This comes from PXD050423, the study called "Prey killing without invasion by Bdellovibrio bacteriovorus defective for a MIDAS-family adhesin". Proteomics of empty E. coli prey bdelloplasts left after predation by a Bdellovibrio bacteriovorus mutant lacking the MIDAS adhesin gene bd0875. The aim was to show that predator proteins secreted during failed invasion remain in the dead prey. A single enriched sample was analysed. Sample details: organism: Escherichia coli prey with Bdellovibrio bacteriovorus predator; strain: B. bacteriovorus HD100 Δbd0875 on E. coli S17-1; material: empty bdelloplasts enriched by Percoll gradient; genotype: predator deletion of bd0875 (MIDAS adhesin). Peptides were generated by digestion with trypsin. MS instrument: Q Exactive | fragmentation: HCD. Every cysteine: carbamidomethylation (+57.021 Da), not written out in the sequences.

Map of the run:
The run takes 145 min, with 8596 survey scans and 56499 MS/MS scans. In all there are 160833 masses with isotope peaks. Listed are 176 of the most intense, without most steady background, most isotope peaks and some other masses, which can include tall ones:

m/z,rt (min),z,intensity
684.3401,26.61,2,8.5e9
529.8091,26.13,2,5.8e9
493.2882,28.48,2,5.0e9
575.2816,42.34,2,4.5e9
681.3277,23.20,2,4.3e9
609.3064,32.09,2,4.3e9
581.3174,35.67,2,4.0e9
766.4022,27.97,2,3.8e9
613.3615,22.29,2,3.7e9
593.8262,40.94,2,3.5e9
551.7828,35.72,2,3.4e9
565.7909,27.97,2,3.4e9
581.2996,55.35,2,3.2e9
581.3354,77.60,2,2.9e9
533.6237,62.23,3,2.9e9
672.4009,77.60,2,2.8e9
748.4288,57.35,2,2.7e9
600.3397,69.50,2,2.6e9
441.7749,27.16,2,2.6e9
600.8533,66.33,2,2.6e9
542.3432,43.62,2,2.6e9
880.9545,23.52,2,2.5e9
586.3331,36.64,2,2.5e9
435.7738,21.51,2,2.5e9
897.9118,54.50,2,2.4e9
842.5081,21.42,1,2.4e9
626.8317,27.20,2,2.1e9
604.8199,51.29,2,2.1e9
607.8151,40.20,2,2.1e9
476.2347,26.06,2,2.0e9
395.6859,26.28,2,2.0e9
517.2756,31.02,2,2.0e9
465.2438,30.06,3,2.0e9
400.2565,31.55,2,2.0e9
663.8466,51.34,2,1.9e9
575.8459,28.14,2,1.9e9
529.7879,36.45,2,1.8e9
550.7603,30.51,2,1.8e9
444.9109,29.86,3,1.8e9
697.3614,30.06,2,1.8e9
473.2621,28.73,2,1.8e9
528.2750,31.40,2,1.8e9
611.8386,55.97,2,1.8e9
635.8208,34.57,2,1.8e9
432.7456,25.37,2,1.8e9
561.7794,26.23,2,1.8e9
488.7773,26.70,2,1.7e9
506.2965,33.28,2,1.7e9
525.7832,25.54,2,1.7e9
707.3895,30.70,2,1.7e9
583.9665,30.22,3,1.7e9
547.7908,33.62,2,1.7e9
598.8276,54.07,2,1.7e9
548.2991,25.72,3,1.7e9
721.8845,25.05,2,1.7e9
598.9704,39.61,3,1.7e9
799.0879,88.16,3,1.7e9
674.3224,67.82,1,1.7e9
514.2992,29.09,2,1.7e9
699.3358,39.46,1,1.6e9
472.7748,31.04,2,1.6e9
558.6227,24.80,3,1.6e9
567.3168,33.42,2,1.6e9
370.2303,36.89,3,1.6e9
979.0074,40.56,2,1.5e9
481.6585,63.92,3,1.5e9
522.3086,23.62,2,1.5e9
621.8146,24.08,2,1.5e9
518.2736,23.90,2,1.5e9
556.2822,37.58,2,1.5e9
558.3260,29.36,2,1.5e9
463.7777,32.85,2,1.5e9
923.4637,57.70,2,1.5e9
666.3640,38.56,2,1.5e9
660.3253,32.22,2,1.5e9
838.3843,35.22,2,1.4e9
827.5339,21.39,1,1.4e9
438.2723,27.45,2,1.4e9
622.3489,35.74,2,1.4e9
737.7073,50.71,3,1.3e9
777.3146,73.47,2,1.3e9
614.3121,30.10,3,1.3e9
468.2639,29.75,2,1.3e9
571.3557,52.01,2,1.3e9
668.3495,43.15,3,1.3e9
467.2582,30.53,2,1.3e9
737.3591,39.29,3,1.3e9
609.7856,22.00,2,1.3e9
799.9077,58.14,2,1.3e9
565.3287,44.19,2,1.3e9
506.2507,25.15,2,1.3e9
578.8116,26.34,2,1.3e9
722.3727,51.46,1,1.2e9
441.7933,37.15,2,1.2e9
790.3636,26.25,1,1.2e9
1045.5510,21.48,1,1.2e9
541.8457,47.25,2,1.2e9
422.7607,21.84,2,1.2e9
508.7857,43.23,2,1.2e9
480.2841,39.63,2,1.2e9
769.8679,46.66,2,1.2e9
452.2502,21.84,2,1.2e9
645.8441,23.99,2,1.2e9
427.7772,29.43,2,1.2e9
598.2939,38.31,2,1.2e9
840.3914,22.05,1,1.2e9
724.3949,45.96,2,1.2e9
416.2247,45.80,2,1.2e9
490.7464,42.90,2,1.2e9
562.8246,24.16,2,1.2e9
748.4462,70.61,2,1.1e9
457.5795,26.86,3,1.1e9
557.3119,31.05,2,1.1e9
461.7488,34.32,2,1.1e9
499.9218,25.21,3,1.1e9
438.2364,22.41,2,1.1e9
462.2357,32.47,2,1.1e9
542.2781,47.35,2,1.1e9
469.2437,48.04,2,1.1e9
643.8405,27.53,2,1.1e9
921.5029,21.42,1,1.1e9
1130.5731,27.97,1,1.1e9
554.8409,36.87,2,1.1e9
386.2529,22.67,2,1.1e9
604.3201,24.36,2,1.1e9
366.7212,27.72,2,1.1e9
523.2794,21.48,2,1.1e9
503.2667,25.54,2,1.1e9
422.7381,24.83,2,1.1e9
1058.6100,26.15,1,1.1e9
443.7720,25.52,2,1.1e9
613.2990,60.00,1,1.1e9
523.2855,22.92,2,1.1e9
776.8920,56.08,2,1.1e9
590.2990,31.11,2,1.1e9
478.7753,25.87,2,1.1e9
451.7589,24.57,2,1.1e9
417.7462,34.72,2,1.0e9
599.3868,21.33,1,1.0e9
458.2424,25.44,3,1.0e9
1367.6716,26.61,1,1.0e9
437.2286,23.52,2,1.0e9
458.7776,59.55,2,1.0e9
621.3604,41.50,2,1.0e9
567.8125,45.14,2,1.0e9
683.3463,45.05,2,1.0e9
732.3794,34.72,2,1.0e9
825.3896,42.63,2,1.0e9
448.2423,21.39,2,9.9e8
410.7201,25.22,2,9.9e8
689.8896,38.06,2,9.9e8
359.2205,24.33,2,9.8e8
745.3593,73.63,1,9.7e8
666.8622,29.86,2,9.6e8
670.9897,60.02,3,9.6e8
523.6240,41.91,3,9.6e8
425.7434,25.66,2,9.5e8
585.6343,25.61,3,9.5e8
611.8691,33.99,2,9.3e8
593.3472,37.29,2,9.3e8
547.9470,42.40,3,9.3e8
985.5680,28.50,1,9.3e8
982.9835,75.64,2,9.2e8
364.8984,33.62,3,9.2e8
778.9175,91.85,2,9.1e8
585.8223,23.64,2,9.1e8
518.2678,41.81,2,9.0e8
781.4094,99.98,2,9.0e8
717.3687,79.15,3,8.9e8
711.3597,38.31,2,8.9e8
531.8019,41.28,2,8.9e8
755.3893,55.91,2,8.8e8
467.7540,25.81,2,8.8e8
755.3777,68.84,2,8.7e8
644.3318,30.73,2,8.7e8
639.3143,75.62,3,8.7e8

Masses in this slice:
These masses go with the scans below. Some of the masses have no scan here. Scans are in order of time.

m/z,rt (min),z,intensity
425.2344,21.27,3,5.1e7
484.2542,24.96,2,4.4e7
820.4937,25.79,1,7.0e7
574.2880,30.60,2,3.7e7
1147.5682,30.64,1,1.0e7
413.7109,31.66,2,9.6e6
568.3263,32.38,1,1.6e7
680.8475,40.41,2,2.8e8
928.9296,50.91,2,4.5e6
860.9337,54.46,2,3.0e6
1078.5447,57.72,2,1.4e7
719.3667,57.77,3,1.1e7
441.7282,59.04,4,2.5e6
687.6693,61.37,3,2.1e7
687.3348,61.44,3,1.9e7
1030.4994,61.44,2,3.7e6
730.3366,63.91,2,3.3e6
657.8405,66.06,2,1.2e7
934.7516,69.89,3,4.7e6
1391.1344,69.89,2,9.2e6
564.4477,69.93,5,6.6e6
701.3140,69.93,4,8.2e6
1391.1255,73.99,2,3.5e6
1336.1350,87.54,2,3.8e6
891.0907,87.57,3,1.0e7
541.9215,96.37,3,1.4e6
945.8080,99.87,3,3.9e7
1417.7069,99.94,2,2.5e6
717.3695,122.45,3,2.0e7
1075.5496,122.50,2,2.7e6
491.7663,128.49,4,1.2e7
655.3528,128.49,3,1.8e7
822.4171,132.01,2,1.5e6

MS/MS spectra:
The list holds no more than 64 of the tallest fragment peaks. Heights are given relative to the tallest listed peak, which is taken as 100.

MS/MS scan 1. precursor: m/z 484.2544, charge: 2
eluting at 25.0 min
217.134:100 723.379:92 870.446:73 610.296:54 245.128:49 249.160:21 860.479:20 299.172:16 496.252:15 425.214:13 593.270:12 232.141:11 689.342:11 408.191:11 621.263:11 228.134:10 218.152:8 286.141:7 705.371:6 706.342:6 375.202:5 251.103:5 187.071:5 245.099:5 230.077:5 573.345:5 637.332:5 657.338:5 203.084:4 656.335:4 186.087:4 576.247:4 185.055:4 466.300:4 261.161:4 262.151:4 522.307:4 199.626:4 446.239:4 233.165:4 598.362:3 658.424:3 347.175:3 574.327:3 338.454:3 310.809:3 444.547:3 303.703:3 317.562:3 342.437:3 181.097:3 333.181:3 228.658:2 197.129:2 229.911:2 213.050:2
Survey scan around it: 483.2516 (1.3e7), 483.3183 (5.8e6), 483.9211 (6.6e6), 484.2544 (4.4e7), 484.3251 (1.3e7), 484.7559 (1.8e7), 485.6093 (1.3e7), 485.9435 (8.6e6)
Sequences that fit: {"PFLNAYSR": "almost certain, 99%"}
Peaks accounted for:
| m/z | ion |
|---|---|
| 217.134 | a2 |
| 723.379 | y6 |
| 870.446 | y7 |
| 610.296 | y5 |
| 245.128 | b2 |
| 299.172 | internal-LNA |
| 496.252 | y4 |
| 425.214 | y3 |
| 593.270 | y5-NH3 |
| 408.191 | y3-NH3 |
| 228.134 | internal-LN |
| 705.371 | y6-H2O |
| 375.202 | internal-FLN |
| 251.103 | internal-YS |
| 186.087 | internal-NA |
| 261.161 | internal-FL |
| 262.151 | y2 |
| 446.239 | internal-FLNA |
| 233.165 | internal-FL-CO |

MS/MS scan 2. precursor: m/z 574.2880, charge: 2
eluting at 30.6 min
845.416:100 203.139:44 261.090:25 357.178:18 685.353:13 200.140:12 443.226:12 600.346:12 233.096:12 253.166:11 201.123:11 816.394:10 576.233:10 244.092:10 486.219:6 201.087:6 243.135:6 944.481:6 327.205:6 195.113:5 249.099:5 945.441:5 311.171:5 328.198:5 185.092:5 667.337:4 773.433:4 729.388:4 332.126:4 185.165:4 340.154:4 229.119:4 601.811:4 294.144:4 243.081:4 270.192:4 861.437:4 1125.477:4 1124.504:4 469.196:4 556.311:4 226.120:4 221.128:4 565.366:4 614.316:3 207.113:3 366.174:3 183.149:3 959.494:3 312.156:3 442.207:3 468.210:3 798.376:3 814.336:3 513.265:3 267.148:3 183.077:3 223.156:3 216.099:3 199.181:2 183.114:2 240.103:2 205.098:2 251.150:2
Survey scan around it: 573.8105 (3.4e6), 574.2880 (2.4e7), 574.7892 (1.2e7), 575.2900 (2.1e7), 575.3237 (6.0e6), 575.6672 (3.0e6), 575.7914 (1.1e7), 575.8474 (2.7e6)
Sequences that fit: {"AKQDLEMEAL": "almost certain, 99%"}
Peaks accounted for:
| m/z | ion |
|---|---|
| 203.139 | y2 |
| 357.178 | internal-QDL |
| 685.353 | b6 |
| 200.140 | b2 |
| 443.226 | b4 |
| 816.394 | b7 |
| 486.219 | internal-QDLE |
| 945.441 | b8 |
| 311.171 | b3-NH3 |
| 328.198 | b3 |
| 667.337 | b6-H2O |
| 332.126 | internal-MEA |
| 556.311 | b5 |
| 798.376 | b7-H2O |
| 183.114 | b2-NH3 |

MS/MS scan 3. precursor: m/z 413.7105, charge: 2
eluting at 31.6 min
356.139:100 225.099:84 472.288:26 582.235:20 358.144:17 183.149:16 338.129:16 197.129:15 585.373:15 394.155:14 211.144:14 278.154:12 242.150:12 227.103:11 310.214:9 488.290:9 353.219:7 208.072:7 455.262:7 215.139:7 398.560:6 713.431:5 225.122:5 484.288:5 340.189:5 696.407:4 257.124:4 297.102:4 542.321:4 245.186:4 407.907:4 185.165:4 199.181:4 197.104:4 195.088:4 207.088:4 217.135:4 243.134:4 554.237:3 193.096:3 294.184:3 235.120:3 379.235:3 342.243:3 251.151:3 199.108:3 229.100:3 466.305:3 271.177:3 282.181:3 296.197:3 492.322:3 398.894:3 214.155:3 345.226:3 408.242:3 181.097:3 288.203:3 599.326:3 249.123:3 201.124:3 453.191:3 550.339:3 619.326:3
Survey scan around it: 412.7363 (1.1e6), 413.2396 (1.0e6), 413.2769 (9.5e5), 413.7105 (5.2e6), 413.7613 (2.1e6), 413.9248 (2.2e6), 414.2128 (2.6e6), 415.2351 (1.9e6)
Sequences that fit: {"SHMPEIL": "about even, 60%", "other": "about even, 40%"}
Peaks accounted for:
| m/z | ion |
|---|---|
| 356.139 | b3 |
| 225.099 | b2 |
| 582.235 | b5 |
| 358.144 | internal-MPE |
| 338.129 | b3-H2O |
| 227.103 | b4 2+ |
| 215.139 | internal-EI-CO |
| 225.122 | internal-EI-H2O |
| 340.189 | internal-PEI |
| 245.186 | y2 |
| 197.104 | a2 |
| 207.088 | b2-H2O |
| 243.134 | internal-EI |
| 554.237 | a5 |
| 229.100 | internal-MP |
| 453.191 | b4 |

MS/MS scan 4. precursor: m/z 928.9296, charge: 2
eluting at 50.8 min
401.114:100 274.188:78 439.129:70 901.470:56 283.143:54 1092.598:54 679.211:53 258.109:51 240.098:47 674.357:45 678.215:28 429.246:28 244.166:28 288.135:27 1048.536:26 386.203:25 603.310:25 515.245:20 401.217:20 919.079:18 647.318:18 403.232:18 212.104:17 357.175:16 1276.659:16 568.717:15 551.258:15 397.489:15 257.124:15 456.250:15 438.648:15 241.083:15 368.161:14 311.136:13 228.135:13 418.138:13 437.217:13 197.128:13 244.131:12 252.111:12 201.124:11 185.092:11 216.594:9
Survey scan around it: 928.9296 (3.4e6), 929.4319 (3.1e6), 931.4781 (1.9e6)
Sequences that fit: {"QECYDLFVQAAQQEK": "almost certain, 99%"}
Peaks accounted for:
| m/z | ion |
|---|---|
| 401.114 | b3-NH3 |
| 439.129 | internal-CYD |
| 901.470 | y8 |
| 679.211 | b5-NH3 |
| 258.109 | b2 |
| 240.098 | b2-H2O |
| 674.357 | y6 |
| 678.215 | b5-H2O |
| 1048.536 | y9 |
| 386.203 | y3-H2O |
| 603.310 | y5 |
| 515.245 | y4-NH3 |
| 1276.659 | y11 |
| 257.124 | internal-QQ |
| 241.083 | b2-NH3 |
| 228.135 | internal-VQ |
| 418.138 | b3 |

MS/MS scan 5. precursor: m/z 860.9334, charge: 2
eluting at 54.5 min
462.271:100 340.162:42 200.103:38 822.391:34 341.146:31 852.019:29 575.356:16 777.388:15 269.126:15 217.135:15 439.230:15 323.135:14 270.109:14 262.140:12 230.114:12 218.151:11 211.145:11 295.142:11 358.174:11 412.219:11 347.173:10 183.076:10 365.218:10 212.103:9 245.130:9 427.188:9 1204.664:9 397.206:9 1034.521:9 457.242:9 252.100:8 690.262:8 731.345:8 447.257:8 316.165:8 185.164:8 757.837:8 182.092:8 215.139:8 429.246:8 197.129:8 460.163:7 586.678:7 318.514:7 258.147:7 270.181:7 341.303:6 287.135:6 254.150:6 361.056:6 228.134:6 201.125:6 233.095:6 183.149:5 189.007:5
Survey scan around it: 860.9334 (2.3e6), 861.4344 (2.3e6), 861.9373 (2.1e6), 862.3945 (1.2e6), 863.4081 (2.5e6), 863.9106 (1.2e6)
Sequences that fit: {"QASAVVMTQDDLPFAK": "almost certain, 99%"}
Peaks accounted for:
| m/z | ion |
|---|---|
| 462.271 | y4 |
| 340.162 | b4-H2O |
| 200.103 | b2 |
| 341.146 | b4-NH3 |
| 575.356 | y5 |
| 269.126 | b3-H2O |
| 217.135 | internal-PF-CO |
| 439.230 | b5-H2O |
| 270.109 | b3-NH3 |
| 230.114 | internal-TQ |
| 218.151 | y2 |
| 211.145 | internal-LP |
| 358.174 | b4 |
| 183.076 | b2-NH3 |
| 365.218 | y3 |
| 212.103 | internal-TQ-H2O |
| 245.130 | internal-PF |
| 1034.521 | y9 |
| 457.242 | b5 |
| 316.165 | internal-PFA |
| 182.092 | b2-H2O |
| 429.246 | a5 |
| 258.147 | internal-SAV |
| 270.181 | internal-AVV |
| 287.135 | b3 |
| 201.125 | y2-NH3 |
| 233.095 | internal-MT |
| 183.149 | internal-LP-CO |

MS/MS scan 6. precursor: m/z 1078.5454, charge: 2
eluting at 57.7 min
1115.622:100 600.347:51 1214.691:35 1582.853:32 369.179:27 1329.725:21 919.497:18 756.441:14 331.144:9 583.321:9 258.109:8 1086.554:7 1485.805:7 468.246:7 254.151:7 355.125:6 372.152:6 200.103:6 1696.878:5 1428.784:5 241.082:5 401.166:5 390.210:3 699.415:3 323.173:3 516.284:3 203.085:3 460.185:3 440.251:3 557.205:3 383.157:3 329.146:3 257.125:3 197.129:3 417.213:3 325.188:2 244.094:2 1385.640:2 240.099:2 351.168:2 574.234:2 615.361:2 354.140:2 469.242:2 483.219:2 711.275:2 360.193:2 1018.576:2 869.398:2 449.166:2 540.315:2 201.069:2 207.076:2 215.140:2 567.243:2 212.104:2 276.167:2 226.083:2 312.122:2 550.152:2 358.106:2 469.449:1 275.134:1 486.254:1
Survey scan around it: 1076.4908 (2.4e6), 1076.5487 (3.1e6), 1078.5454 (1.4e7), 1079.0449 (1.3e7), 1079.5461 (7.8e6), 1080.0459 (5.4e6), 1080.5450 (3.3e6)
Sequences that fit: {"MAQENPGVDVPVYGVPINTR": "almost certain, 99%"}
Peaks accounted for:
| m/z | ion |
|---|---|
| 1115.622 | y10 |
| 600.347 | y5 |
| 1214.691 | y11 |
| 1582.853 | y15 |
| 369.179 | internal-PGVD |
| 1329.725 | y12 |
| 919.497 | y8 |
| 756.441 | y7 |
| 331.144 | b3 |
| 583.321 | y5-NH3 |
| 258.109 | internal-QE |
| 1485.805 | y14 |
| 468.246 | internal-PGVDV |
| 254.151 | internal-PGV |
| 372.152 | internal-QEN |
| 200.103 | internal-AQ |
| 1428.784 | y13 |
| 390.210 | y3 |
| 699.415 | y6 |
| 516.284 | internal-PVYGV |
| 203.085 | b2 |
| 460.185 | b4 |
| 557.205 | b5-NH3 |
| 329.146 | internal-AQE |
| 197.129 | internal-VP |
| 417.213 | internal-PVYG |
| 325.188 | internal-PIN |
| 244.094 | internal-EN |
| 240.099 | internal-QE-H2O |
| 574.234 | b5 |
| 354.140 | internal-QEN-H2O |
| 711.275 | b7-NH3 |
| 360.193 | internal-PVY |
| 1018.576 | y9 |
| 212.104 | internal-NP |
| 276.167 | y2 |
| 226.083 | internal-EN-H2O |

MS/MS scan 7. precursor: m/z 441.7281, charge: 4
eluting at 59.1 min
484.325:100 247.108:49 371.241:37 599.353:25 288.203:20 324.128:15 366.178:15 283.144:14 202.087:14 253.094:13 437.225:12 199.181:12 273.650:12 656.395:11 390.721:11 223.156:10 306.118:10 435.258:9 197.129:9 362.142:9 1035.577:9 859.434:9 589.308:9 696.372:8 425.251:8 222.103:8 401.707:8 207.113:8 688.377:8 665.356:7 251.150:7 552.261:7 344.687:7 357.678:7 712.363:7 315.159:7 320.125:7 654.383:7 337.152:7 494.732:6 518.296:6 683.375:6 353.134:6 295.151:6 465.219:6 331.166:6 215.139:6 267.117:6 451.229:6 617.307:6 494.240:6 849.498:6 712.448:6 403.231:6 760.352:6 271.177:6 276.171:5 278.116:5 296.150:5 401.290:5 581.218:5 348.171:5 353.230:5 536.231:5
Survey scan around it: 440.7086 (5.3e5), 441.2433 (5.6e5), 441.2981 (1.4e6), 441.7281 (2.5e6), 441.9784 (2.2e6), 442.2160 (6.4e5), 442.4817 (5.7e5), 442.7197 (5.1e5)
Sequences that fit: {"EYADHIWHIDPVRL": "highly likely, 90%"}
Peaks accounted for:
| m/z | ion |
|---|---|
| 484.325 | y4 |
| 599.353 | y5 |
| 288.203 | y2 |
| 366.178 | internal-DHI |
| 437.225 | precursor-H2O 4+ |
| 1035.577 | y8 |
| 425.251 | y7 2+ |
| 552.261 | internal-DHIW |
| 518.296 | y8 2+ |
| 849.498 | y7 |
| 271.177 | y2-NH3 |
| 353.230 | internal-PVR |

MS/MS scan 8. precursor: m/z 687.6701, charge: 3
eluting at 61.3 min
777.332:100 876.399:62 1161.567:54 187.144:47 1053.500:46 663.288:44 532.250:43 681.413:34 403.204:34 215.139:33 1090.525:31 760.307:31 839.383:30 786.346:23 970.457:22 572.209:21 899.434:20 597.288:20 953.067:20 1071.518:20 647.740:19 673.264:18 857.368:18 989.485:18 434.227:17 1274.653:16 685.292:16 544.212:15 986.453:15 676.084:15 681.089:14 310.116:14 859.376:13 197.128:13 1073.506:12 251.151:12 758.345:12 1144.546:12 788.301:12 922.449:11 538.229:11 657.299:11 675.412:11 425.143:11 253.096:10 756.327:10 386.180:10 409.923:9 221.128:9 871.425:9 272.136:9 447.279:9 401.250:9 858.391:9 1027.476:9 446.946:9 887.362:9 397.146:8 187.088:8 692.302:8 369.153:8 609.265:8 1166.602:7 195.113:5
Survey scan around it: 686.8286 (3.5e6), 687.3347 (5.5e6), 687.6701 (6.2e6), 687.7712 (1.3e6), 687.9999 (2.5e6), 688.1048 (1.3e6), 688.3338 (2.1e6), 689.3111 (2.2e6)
Sequences that fit: {"LTFDGDHLATIVNMENNR via the M+1 peak": "almost certain, 99%"}
Peaks accounted for:
| m/z | ion |
|---|---|
| 777.332 | y6 |
| 876.399 | y7 |
| 1161.567 | y10 |
| 187.144 | a2 |
| 1053.500 | b10-H2O |
| 663.288 | y5 |
| 532.250 | y4 |
| 403.204 | y3 |
| 215.139 | b2 |
| 1090.525 | y9 |
| 760.307 | y6-NH3 |
| 786.346 | b7 |
| 970.457 | b9 |
| 899.434 | b8 |
| 1071.518 | b10 |
| 989.485 | y8 |
| 1274.653 | y11 |
| 310.116 | internal-GDH |
| 859.376 | y7-NH3 |
| 197.128 | b2-H2O |
| 1073.506 | y9-NH3 |
| 251.151 | internal-HL |
| 758.345 | a7 |
| 1144.546 | y10-NH3 |
| 425.143 | internal-DGDH |
| 386.180 | y3-NH3 |
| 272.136 | y2-NH3 |
| 858.391 | y7-H2O |

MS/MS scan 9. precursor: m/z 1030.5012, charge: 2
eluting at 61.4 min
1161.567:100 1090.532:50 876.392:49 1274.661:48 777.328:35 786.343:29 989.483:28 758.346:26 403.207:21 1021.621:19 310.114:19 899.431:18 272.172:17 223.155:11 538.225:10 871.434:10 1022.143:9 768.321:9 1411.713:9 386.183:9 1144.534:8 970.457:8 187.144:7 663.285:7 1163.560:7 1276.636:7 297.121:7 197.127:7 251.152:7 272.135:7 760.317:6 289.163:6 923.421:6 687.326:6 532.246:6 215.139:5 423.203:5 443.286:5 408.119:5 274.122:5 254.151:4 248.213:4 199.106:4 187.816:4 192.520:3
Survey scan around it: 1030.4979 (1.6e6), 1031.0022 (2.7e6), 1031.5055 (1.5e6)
Sequences that fit: {"LTFDGDHLATIVNMENNR": "almost certain, 99%"}
Peaks accounted for:
| m/z | ion |
|---|---|
| 1161.567 | y10 |
| 1090.532 | y9 |
| 876.392 | y7 |
| 1274.661 | y11 |
| 777.328 | y6 |
| 786.343 | b7 |
| 989.483 | y8 |
| 758.346 | a7 |
| 403.207 | y3 |
| 310.114 | internal-GDH |
| 899.431 | b8 |
| 223.155 | internal-HL-CO |
| 871.434 | a8 |
| 768.321 | b7-H2O |
| 1411.713 | y12 |
| 386.183 | y3-NH3 |
| 1144.534 | y10-NH3 |
| 970.457 | b9 |
| 187.144 | a2 |
| 663.285 | y5 |
| 197.127 | b2-H2O |
| 251.152 | internal-HL |
| 272.135 | y2-NH3 |
| 760.317 | y6-NH3 |
| 289.163 | y2 |
| 923.421 | y16 2+ |
| 532.246 | y4 |
| 215.139 | b2 |

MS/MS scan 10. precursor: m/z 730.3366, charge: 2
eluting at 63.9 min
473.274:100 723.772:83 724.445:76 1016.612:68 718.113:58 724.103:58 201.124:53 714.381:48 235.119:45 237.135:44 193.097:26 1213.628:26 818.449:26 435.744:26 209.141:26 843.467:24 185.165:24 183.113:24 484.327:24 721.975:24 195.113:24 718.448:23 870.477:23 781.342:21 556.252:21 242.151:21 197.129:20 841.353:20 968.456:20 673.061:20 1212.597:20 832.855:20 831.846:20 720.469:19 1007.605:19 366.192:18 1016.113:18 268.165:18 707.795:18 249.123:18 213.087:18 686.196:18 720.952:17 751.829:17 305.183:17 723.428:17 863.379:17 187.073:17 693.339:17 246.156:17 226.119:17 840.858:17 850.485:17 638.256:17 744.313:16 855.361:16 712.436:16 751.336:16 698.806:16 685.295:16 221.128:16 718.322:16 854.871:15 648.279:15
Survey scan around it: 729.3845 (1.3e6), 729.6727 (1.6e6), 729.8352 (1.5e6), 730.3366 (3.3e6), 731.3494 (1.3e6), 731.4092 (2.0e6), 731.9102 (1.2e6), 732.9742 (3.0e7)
Sequences that fit: not identified

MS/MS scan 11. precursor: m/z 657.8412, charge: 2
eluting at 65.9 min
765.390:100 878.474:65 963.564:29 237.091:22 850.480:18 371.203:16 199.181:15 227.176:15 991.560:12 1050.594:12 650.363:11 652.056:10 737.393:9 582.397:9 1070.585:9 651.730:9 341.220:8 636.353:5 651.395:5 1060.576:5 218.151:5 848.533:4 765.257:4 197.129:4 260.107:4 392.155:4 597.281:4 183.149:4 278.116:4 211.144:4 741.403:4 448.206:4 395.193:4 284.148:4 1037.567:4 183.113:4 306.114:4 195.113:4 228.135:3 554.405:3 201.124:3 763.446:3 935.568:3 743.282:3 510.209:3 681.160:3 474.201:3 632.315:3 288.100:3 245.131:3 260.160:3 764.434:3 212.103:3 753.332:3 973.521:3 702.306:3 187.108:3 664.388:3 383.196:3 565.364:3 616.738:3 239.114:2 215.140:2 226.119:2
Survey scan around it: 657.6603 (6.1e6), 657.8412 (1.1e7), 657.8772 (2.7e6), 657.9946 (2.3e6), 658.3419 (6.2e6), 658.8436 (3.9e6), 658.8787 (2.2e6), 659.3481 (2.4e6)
Sequences that fit: {"DVRPPAELISSM": "almost certain, 99%"}
Peaks accounted for:
| m/z | ion |
|---|---|
| 765.390 | b7 |
| 878.474 | b8 |
| 963.564 | a9 |
| 237.091 | y2 |
| 850.480 | a8 |
| 371.203 | b3 |
| 199.181 | internal-LI-CO |
| 227.176 | internal-LI |
| 991.560 | b9 |
| 737.393 | a7 |
| 636.353 | b6 |
| 1060.576 | b10-H2O |
| 395.193 | internal-PPAE |
| 183.113 | internal-IS-H2O |
| 306.114 | y3-H2O |
| 195.113 | internal-PP |
| 201.124 | internal-IS |
| 187.108 | a2 |
| 383.196 | b7 2+ |

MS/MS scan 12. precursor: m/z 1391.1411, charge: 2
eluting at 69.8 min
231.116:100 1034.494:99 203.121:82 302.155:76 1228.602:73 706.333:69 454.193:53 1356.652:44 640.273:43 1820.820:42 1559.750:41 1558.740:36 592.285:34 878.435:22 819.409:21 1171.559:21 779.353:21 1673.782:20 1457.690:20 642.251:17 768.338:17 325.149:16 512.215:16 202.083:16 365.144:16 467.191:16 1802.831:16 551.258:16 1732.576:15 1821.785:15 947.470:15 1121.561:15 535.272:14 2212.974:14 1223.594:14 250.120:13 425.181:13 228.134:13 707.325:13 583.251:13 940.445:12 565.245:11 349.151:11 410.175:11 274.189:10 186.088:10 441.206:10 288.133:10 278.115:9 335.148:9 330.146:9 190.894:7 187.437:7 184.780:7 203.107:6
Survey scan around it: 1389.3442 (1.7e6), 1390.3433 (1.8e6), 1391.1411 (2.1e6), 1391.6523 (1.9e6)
Sequences that fit: {"MVAFSNYFFDTTQGHSQINGCTVR via the M+1 peak": "almost certain, 98%"}
Peaks accounted for:
| m/z | ion |
|---|---|
| 231.116 | b2 |
| 1034.494 | y9 |
| 203.121 | a2 |
| 302.155 | b3 |
| 1228.602 | y11 |
| 706.333 | y6 |
| 1356.652 | y12 |
| 1820.820 | y16 |
| 1559.750 | y14 iso1 |
| 1558.740 | y14 |
| 592.285 | y5 |
| 819.409 | y7 |
| 1171.559 | y10 |
| 1673.782 | y15 |
| 1457.690 | y13 |
| 512.215 | internal-FSNY |
| 202.083 | internal-SN |
| 365.144 | internal-SNY |
| 1802.831 | y16-H2O |
| 947.470 | y8 |
| 535.272 | y4 |
| 250.120 | internal-NY-CO |
| 425.181 | internal-NYF |
| 228.134 | internal-IN |
| 349.151 | internal-FSN |
| 410.175 | internal-QGHS |
| 274.189 | y2 |
| 186.088 | internal-QG |
| 278.115 | internal-NY |

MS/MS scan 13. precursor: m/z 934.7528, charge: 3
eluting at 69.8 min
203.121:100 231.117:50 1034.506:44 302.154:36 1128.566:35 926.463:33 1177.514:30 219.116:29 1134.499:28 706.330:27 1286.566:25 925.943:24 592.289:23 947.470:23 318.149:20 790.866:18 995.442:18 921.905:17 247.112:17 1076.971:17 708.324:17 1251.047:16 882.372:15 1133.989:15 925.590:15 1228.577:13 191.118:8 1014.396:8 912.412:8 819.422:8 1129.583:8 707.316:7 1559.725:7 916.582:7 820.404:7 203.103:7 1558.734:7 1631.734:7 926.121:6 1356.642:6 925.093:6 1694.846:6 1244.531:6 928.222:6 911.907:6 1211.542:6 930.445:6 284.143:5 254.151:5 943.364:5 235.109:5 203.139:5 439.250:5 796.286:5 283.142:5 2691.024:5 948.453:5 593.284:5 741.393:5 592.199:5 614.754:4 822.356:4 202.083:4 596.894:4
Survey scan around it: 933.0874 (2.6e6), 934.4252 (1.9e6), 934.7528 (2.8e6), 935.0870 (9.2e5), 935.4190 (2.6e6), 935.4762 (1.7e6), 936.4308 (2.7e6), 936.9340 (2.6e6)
Sequences that fit: {"MVAFSNYFFDTTQGHSQINGCTVR + a sodium ion in place of a proton (+21.982 Da) (site open)": "highly likely, 90%"}
Peaks accounted for:
| m/z | ion |
|---|---|
| 203.121 | a2 |
| 231.117 | b2 |
| 1034.506 | y9 |
| 302.154 | b3 |
| 1177.514 | y20 2+ |
| 1134.499 | b20 2+ |
| 706.330 | y6 |
| 1286.566 | y22 2+ |
| 592.289 | y5 |
| 947.470 | y8 |
| 995.442 | y17 2+ |
| 921.905 | y16 2+ |
| 1076.971 | y18 2+ |
| 1251.047 | y21 2+ |
| 1133.989 | y19 2+ |
| 1228.577 | y11 |
| 819.422 | y7 |
| 1559.725 | y14 iso1 |
| 203.103 | internal-TT |
| 1558.734 | y14 |
| 1356.642 | y12 |
| 1211.542 | y11-NH3 |
| 930.445 | y8-NH3 |
| 284.143 | b3-H2O |
| 235.109 | internal-FS |
| 202.083 | internal-SN |

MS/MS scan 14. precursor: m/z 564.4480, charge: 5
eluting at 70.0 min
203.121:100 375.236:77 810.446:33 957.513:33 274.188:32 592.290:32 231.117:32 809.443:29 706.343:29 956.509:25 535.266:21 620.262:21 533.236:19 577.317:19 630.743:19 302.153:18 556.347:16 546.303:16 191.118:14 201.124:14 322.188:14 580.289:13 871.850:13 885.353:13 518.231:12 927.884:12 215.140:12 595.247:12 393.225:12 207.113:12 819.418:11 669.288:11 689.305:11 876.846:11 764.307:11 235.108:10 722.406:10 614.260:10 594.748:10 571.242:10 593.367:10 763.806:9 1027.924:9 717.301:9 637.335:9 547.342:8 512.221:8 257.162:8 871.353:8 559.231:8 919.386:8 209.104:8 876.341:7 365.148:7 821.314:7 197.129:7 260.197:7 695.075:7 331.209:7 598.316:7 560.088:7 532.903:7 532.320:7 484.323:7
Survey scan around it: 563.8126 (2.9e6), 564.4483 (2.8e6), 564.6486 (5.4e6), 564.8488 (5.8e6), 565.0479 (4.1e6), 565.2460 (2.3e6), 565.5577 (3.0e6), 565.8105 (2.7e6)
Sequences that fit: {"MVAFSNYFFDTTQGHSQINGCTVR and a calcium ion in place of two protons (+37.947 Da), position not fixed by the fragments": "about even, 40%", "other": "about even, 60%"}
Peaks accounted for:
| m/z | ion |
|---|---|
| 203.121 | a2 |
| 375.236 | y3 |
| 274.188 | y2 |
| 592.290 | y5 |
| 231.117 | b2 |
| 535.266 | y4 |
| 620.262 | y16 3+ |
| 302.153 | b3 |
| 201.124 | internal-TV |
| 207.113 | internal-FS-CO |
| 819.418 | y7 |
| 669.288 | y17 3+ |
| 689.305 | y6-NH3 |
| 235.108 | internal-FS |
| 571.242 | y15 3+ |
| 257.162 | y2-NH3 |
| 365.148 | internal-SNY |

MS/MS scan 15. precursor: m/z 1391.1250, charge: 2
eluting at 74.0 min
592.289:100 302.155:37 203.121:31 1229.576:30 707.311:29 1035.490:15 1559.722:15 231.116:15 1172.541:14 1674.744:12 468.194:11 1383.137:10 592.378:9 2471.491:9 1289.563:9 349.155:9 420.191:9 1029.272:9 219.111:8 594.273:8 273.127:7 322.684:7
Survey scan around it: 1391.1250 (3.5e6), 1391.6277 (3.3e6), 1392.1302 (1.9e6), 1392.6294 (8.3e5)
Against scan 13, the neutral mass is about 21.00 Da lighter. Shared peaks include that scan's b2, b3 and y5.
Sequences that fit: {"MVAFSNYFFDTTQGHSQIN[+0.9840]GCTVR": "highly likely, 90%"}
Peaks accounted for:
| m/z | ion |
|---|---|
| 592.289 | y5 |
| 302.155 | b3 |
| 203.121 | a2 |
| 1229.576 | y11 |
| 707.311 | y6 |
| 1035.490 | y9 |
| 1559.722 | y14 |
| 231.116 | b2 |
| 1172.541 | y10 |
| 1674.744 | y15 |
| 219.111 | internal-AF |

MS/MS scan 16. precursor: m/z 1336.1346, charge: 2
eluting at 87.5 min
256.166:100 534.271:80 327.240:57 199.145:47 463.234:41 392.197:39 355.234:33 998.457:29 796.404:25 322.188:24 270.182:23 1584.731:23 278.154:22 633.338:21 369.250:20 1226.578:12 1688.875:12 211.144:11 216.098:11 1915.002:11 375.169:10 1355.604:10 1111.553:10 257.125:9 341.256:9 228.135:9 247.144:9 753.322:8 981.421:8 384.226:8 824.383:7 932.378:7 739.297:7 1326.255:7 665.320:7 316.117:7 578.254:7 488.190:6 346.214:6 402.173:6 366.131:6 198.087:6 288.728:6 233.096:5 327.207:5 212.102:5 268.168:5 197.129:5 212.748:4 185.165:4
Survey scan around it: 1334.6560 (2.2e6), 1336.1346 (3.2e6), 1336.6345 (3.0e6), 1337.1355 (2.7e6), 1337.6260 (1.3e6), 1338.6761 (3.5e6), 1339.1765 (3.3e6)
Sequences that fit: {"VVGVINTDGTMTQEDISDYVAANMK": "almost certain, 99%"}
Peaks accounted for:
| m/z | ion |
|---|---|
| 256.166 | b3 |
| 534.271 | y5 |
| 327.240 | a4 |
| 199.145 | b2 |
| 463.234 | y4 |
| 392.197 | y3 |
| 355.234 | b4 |
| 998.457 | y9 |
| 796.404 | y7 |
| 270.182 | internal-GVI |
| 1584.731 | y14 |
| 278.154 | y2 |
| 633.338 | y6 |
| 369.250 | internal-VGVI |
| 1226.578 | y11 |
| 216.098 | internal-NT |
| 375.169 | y3-NH3 |
| 1111.553 | y10 |
| 257.125 | internal-AAN |
| 228.135 | internal-IN |
| 384.226 | internal-GVIN |
| 366.131 | internal-SDY |
| 198.087 | internal-NT-H2O |
| 233.096 | internal-TM |

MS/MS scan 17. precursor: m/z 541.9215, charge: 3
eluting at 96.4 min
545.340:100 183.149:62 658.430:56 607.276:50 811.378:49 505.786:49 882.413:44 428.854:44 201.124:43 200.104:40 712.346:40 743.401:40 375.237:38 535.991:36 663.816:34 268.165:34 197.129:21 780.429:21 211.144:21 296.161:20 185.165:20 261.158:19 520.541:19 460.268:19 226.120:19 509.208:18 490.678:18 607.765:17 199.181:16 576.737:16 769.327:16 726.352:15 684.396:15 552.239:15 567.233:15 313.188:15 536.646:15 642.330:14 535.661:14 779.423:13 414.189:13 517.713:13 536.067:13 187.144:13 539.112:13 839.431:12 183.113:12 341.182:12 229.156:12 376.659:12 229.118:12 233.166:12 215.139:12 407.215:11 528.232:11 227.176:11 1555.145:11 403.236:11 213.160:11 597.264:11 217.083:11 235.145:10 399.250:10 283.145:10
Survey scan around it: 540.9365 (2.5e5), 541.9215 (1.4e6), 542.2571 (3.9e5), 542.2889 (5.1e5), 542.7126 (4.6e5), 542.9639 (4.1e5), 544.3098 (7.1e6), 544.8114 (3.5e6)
Sequences that fit: {"AEPLFGDEPWWVR with a sodium ion in place of a proton (+21.982 Da) (unlocalised)": "about even, 40%", "other": "about even, 60%"}
Peaks accounted for:
| m/z | ion |
|---|---|
| 607.276 | y9 2+ |
| 712.346 | y11 2+ |
| 743.401 | y5 |
| 663.816 | y10 2+ |
| 460.268 | y3 |

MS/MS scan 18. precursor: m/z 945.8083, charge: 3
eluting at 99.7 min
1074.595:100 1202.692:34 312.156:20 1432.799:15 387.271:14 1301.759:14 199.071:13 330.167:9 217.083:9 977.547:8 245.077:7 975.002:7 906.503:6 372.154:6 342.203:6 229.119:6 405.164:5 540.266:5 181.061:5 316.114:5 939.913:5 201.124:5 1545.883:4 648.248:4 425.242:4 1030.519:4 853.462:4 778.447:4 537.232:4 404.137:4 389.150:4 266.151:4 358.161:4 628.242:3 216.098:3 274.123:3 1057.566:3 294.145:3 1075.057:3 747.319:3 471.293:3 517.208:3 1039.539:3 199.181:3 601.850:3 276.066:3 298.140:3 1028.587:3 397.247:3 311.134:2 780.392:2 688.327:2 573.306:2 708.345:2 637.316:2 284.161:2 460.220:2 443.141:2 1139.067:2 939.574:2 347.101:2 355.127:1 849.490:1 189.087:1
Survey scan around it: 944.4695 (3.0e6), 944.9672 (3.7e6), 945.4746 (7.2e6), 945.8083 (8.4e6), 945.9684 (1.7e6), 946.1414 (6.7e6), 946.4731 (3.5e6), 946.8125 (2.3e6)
Sequences that fit: {"ESLLDEAQGADCLMVKPAGAYLDIVR via the M+1 peak": "highly likely, 90%"}
Peaks accounted for:
| m/z | ion |
|---|---|
| 1074.595 | y10 |
| 1202.692 | y11 |
| 312.156 | b3-H2O |
| 1432.799 | y13 |
| 387.271 | y3 |
| 1301.759 | y12 |
| 199.071 | b2-H2O |
| 330.167 | b3 |
| 217.083 | b2 |
| 977.547 | y9 |
| 245.077 | internal-DE |
| 975.002 | y18 2+ |
| 906.503 | y8 |
| 372.154 | internal-QGAD |
| 342.203 | internal-LLD |
| 229.119 | internal-LD |
| 405.164 | internal-CLM |
| 540.266 | b5-H2O |
| 316.114 | internal-DEA |
| 201.124 | internal-SL |
| 1545.883 | y14 |
| 425.242 | y7 2+ |
| 1030.519 | y19-NH3 2+ |
| 853.462 | y15 2+ |
| 778.447 | y6 |
| 389.150 | internal-DCL |
| 358.161 | internal-LDE |
| 274.123 | internal-CL |
| 1057.566 | y10-NH3 |
| 601.850 | y11 2+ |
| 276.066 | internal-DC |
| 573.306 | internal-PAGAYL |
| 460.220 | internal-PAGAY |
| 1139.067 | y21 2+ |
| 347.101 | internal-ADC |
| 849.490 | y7 |
| 189.087 | a2 |

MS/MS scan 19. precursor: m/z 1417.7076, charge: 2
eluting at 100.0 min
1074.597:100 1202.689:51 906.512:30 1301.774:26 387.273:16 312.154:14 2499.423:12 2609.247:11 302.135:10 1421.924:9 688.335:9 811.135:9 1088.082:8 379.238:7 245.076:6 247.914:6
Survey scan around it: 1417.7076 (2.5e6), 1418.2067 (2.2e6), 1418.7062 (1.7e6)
Sequences that fit: {"ESLLDEAQGADCLMVKPAGAYLDIVR": "about even, 60%", "other": "about even, 40%"}
Peaks accounted for:
| m/z | ion |
|---|---|
| 1074.597 | y10 |
| 1202.689 | y11 |
| 906.512 | y8 |
| 1301.774 | y12 |
| 387.273 | y3 |
| 312.154 | b3-H2O |
| 245.076 | internal-DE |

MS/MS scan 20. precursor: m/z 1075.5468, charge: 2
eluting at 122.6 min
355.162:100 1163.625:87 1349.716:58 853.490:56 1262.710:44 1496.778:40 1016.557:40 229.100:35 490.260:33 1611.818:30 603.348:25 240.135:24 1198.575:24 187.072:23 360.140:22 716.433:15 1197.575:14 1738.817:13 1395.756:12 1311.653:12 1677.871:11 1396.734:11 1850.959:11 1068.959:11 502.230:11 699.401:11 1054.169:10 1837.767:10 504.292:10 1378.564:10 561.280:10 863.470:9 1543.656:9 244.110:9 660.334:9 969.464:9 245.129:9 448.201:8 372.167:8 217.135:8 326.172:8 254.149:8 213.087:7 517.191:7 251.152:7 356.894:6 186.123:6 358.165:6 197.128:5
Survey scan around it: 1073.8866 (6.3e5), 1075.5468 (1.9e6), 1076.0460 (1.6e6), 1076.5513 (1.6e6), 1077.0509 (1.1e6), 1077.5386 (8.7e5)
Sequences that fit: {"EGLPAADFSVFYHLISIDR": "almost certain, 99%"}
Peaks accounted for:
| m/z | ion |
|---|---|
| 355.162 | internal-PAAD |
| 1163.625 | y9 |
| 1349.716 | y11 |
| 853.490 | y7 |
| 1496.778 | y12 |
| 1016.557 | y8 |
| 490.260 | y4 |
| 1611.818 | y13 |
| 603.348 | y5 |
| 240.135 | internal-PAA |
| 187.072 | b2 |
| 716.433 | y6 |
| 1850.959 | y16 |
| 502.230 | internal-PAADF |
| 699.401 | y6-NH3 |
| 561.280 | internal-FYHL |
| 969.464 | b10-H2O |
| 448.201 | internal-FYH |
| 251.152 | internal-HL |

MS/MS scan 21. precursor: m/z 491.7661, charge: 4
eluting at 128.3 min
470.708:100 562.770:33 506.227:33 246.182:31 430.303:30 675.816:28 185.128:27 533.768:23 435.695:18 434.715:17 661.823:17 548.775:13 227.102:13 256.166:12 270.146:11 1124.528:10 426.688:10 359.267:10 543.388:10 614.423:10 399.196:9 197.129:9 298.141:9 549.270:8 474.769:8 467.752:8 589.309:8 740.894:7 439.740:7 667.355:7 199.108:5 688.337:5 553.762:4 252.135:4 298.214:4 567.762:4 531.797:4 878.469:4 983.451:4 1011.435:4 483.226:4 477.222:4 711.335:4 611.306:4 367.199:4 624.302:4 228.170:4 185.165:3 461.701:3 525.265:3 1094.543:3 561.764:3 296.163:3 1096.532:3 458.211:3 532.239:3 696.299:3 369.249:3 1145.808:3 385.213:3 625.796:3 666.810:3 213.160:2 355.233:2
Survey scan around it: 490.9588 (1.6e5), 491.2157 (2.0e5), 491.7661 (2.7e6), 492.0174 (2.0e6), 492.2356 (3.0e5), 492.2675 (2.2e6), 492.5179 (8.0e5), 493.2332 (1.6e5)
Sequences that fit: {"SSIPVFGVDALPEALALVK and a calcium ion in place of two protons (+37.947 Da), position not fixed by the fragments": "highly likely, 90%"}
Peaks accounted for:
| m/z | ion |
|---|---|
| 246.182 | y2 |
| 430.303 | y4 |
| 256.166 | internal-ALA |
| 270.146 | b3-H2O |
| 1124.528 | b11 |
| 359.267 | y3 |
| 543.388 | y5 |
| 614.423 | y6 |
| 298.141 | internal-PEA |
| 589.309 | y11 2+ |
| 740.894 | y14 2+ |
| 667.355 | y13 2+ |
| 298.214 | internal-LAL |
| 983.451 | a10 |
| 1011.435 | b10 |
| 367.199 | b4-H2O |
| 228.170 | y2-H2O |
| 1096.532 | a11 |
| 369.249 | internal-ALAL |
| 385.213 | b4 |

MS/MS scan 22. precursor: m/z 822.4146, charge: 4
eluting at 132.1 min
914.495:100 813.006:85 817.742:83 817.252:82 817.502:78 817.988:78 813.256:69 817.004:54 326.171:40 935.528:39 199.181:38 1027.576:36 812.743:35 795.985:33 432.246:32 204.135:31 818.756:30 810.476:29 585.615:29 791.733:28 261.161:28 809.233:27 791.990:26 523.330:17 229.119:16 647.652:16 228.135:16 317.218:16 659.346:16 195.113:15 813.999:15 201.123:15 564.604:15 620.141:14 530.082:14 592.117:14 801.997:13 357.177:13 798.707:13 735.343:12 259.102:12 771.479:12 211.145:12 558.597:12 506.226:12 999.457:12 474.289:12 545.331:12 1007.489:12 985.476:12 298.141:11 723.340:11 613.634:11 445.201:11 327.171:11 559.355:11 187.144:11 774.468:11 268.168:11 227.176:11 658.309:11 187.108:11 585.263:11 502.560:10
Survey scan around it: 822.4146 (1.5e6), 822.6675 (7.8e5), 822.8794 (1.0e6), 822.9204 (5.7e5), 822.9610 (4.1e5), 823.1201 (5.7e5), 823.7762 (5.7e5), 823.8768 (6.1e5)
Sequences that fit: {"SGNPLDSVTQMGAQVSHGQLETILNYIDIGK via the M+1 peak": "less likely, 25%", "SGNPLDSVTQ[+0.9840]MGAQVSHGQLETILNYIDIGK": "less likely, 10%", "SGNPLDSVTQMGAQVSHGQ[+0.9840]LETILNYIDIGK": "less likely, 10%", "SGNPLDSVTQMGAQ[+0.9840]VSHGQLETILNYIDIGK": "less likely, 10%", "other": "about even, 45%"}
Deamidation and a 13C precursor both add about 1 Da.
Peaks accounted for (top candidate):
| m/z | ion |
|---|---|
| 935.528 | y8 |
| 432.246 | y4 |
| 204.135 | y2 |
| 317.218 | y3 |
| 259.102 | b3 |
| 545.331 | y5 |
| 187.108 | y2-NH3 |

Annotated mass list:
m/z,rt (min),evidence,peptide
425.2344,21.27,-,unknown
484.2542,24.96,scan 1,PFLNAYSR
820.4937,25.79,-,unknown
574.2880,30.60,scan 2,AKQDLEMEAL
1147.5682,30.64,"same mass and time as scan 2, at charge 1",AKQDLEMEAL
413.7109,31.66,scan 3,SHMPEIL (uncertain)
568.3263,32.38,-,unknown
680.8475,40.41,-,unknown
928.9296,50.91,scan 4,QECYDLFVQAAQQEK
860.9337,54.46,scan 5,QASAVVMTQDDLPFAK
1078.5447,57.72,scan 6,MAQENPGVDVPVYGVPINTR
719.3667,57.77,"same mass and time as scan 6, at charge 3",MAQENPGVDVPVYGVPINTR
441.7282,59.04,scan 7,EYADHIWHIDPVRL
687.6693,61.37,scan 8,LTFDGDHLATIVNMENNR via the M+1 peak
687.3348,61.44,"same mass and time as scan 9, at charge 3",LTFDGDHLATIVNMENNR
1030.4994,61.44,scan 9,LTFDGDHLATIVNMENNR
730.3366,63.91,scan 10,unknown
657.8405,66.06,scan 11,DVRPPAELISSM
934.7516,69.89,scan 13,MVAFSNYFFDTTQGHSQINGCTVR with a sodium ion in place of a proton (+21.982 Da) (unlocalised)
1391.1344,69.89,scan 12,MVAFSNYFFDTTQGHSQINGCTVR via the M+1 peak
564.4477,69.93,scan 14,MVAFSNYFFDTTQGHSQINGCTVR with a calcium ion in place of two protons (+37.947 Da) (unlocalised) (only a guess)
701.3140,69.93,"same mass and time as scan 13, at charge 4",MVAFSNYFFDTTQGHSQINGCTVR + a sodium ion in place of a proton (+21.982 Da) (site open)
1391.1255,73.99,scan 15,MVAFSNYFFDTTQGHSQIN[+0.9840]GCTVR
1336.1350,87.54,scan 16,VVGVINTDGTMTQEDISDYVAANMK
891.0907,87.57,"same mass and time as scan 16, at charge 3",VVGVINTDGTMTQEDISDYVAANMK
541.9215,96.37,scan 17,"AEPLFGDEPWWVR and a sodium ion in place of a proton (+21.982 Da), position not fixed by the fragments (only a guess)"
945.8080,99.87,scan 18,ESLLDEAQGADCLMVKPAGAYLDIVR via the M+1 peak
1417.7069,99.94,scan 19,ESLLDEAQGADCLMVKPAGAYLDIVR (uncertain)
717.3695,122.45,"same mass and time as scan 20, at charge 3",EGLPAADFSVFYHLISIDR
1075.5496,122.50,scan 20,EGLPAADFSVFYHLISIDR
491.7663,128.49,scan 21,SSIPVFGVDALPEALALVK with a calcium ion in place of two protons (+37.947 Da); the site is not settled
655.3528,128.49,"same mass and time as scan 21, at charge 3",SSIPVFGVDALPEALALVK + a calcium ion in place of two protons (+37.947 Da) (site open)
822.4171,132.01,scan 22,SGNPLDSVTQMGAQVSHGQLETILNYIDIGK via the M+1 peak (only a guess)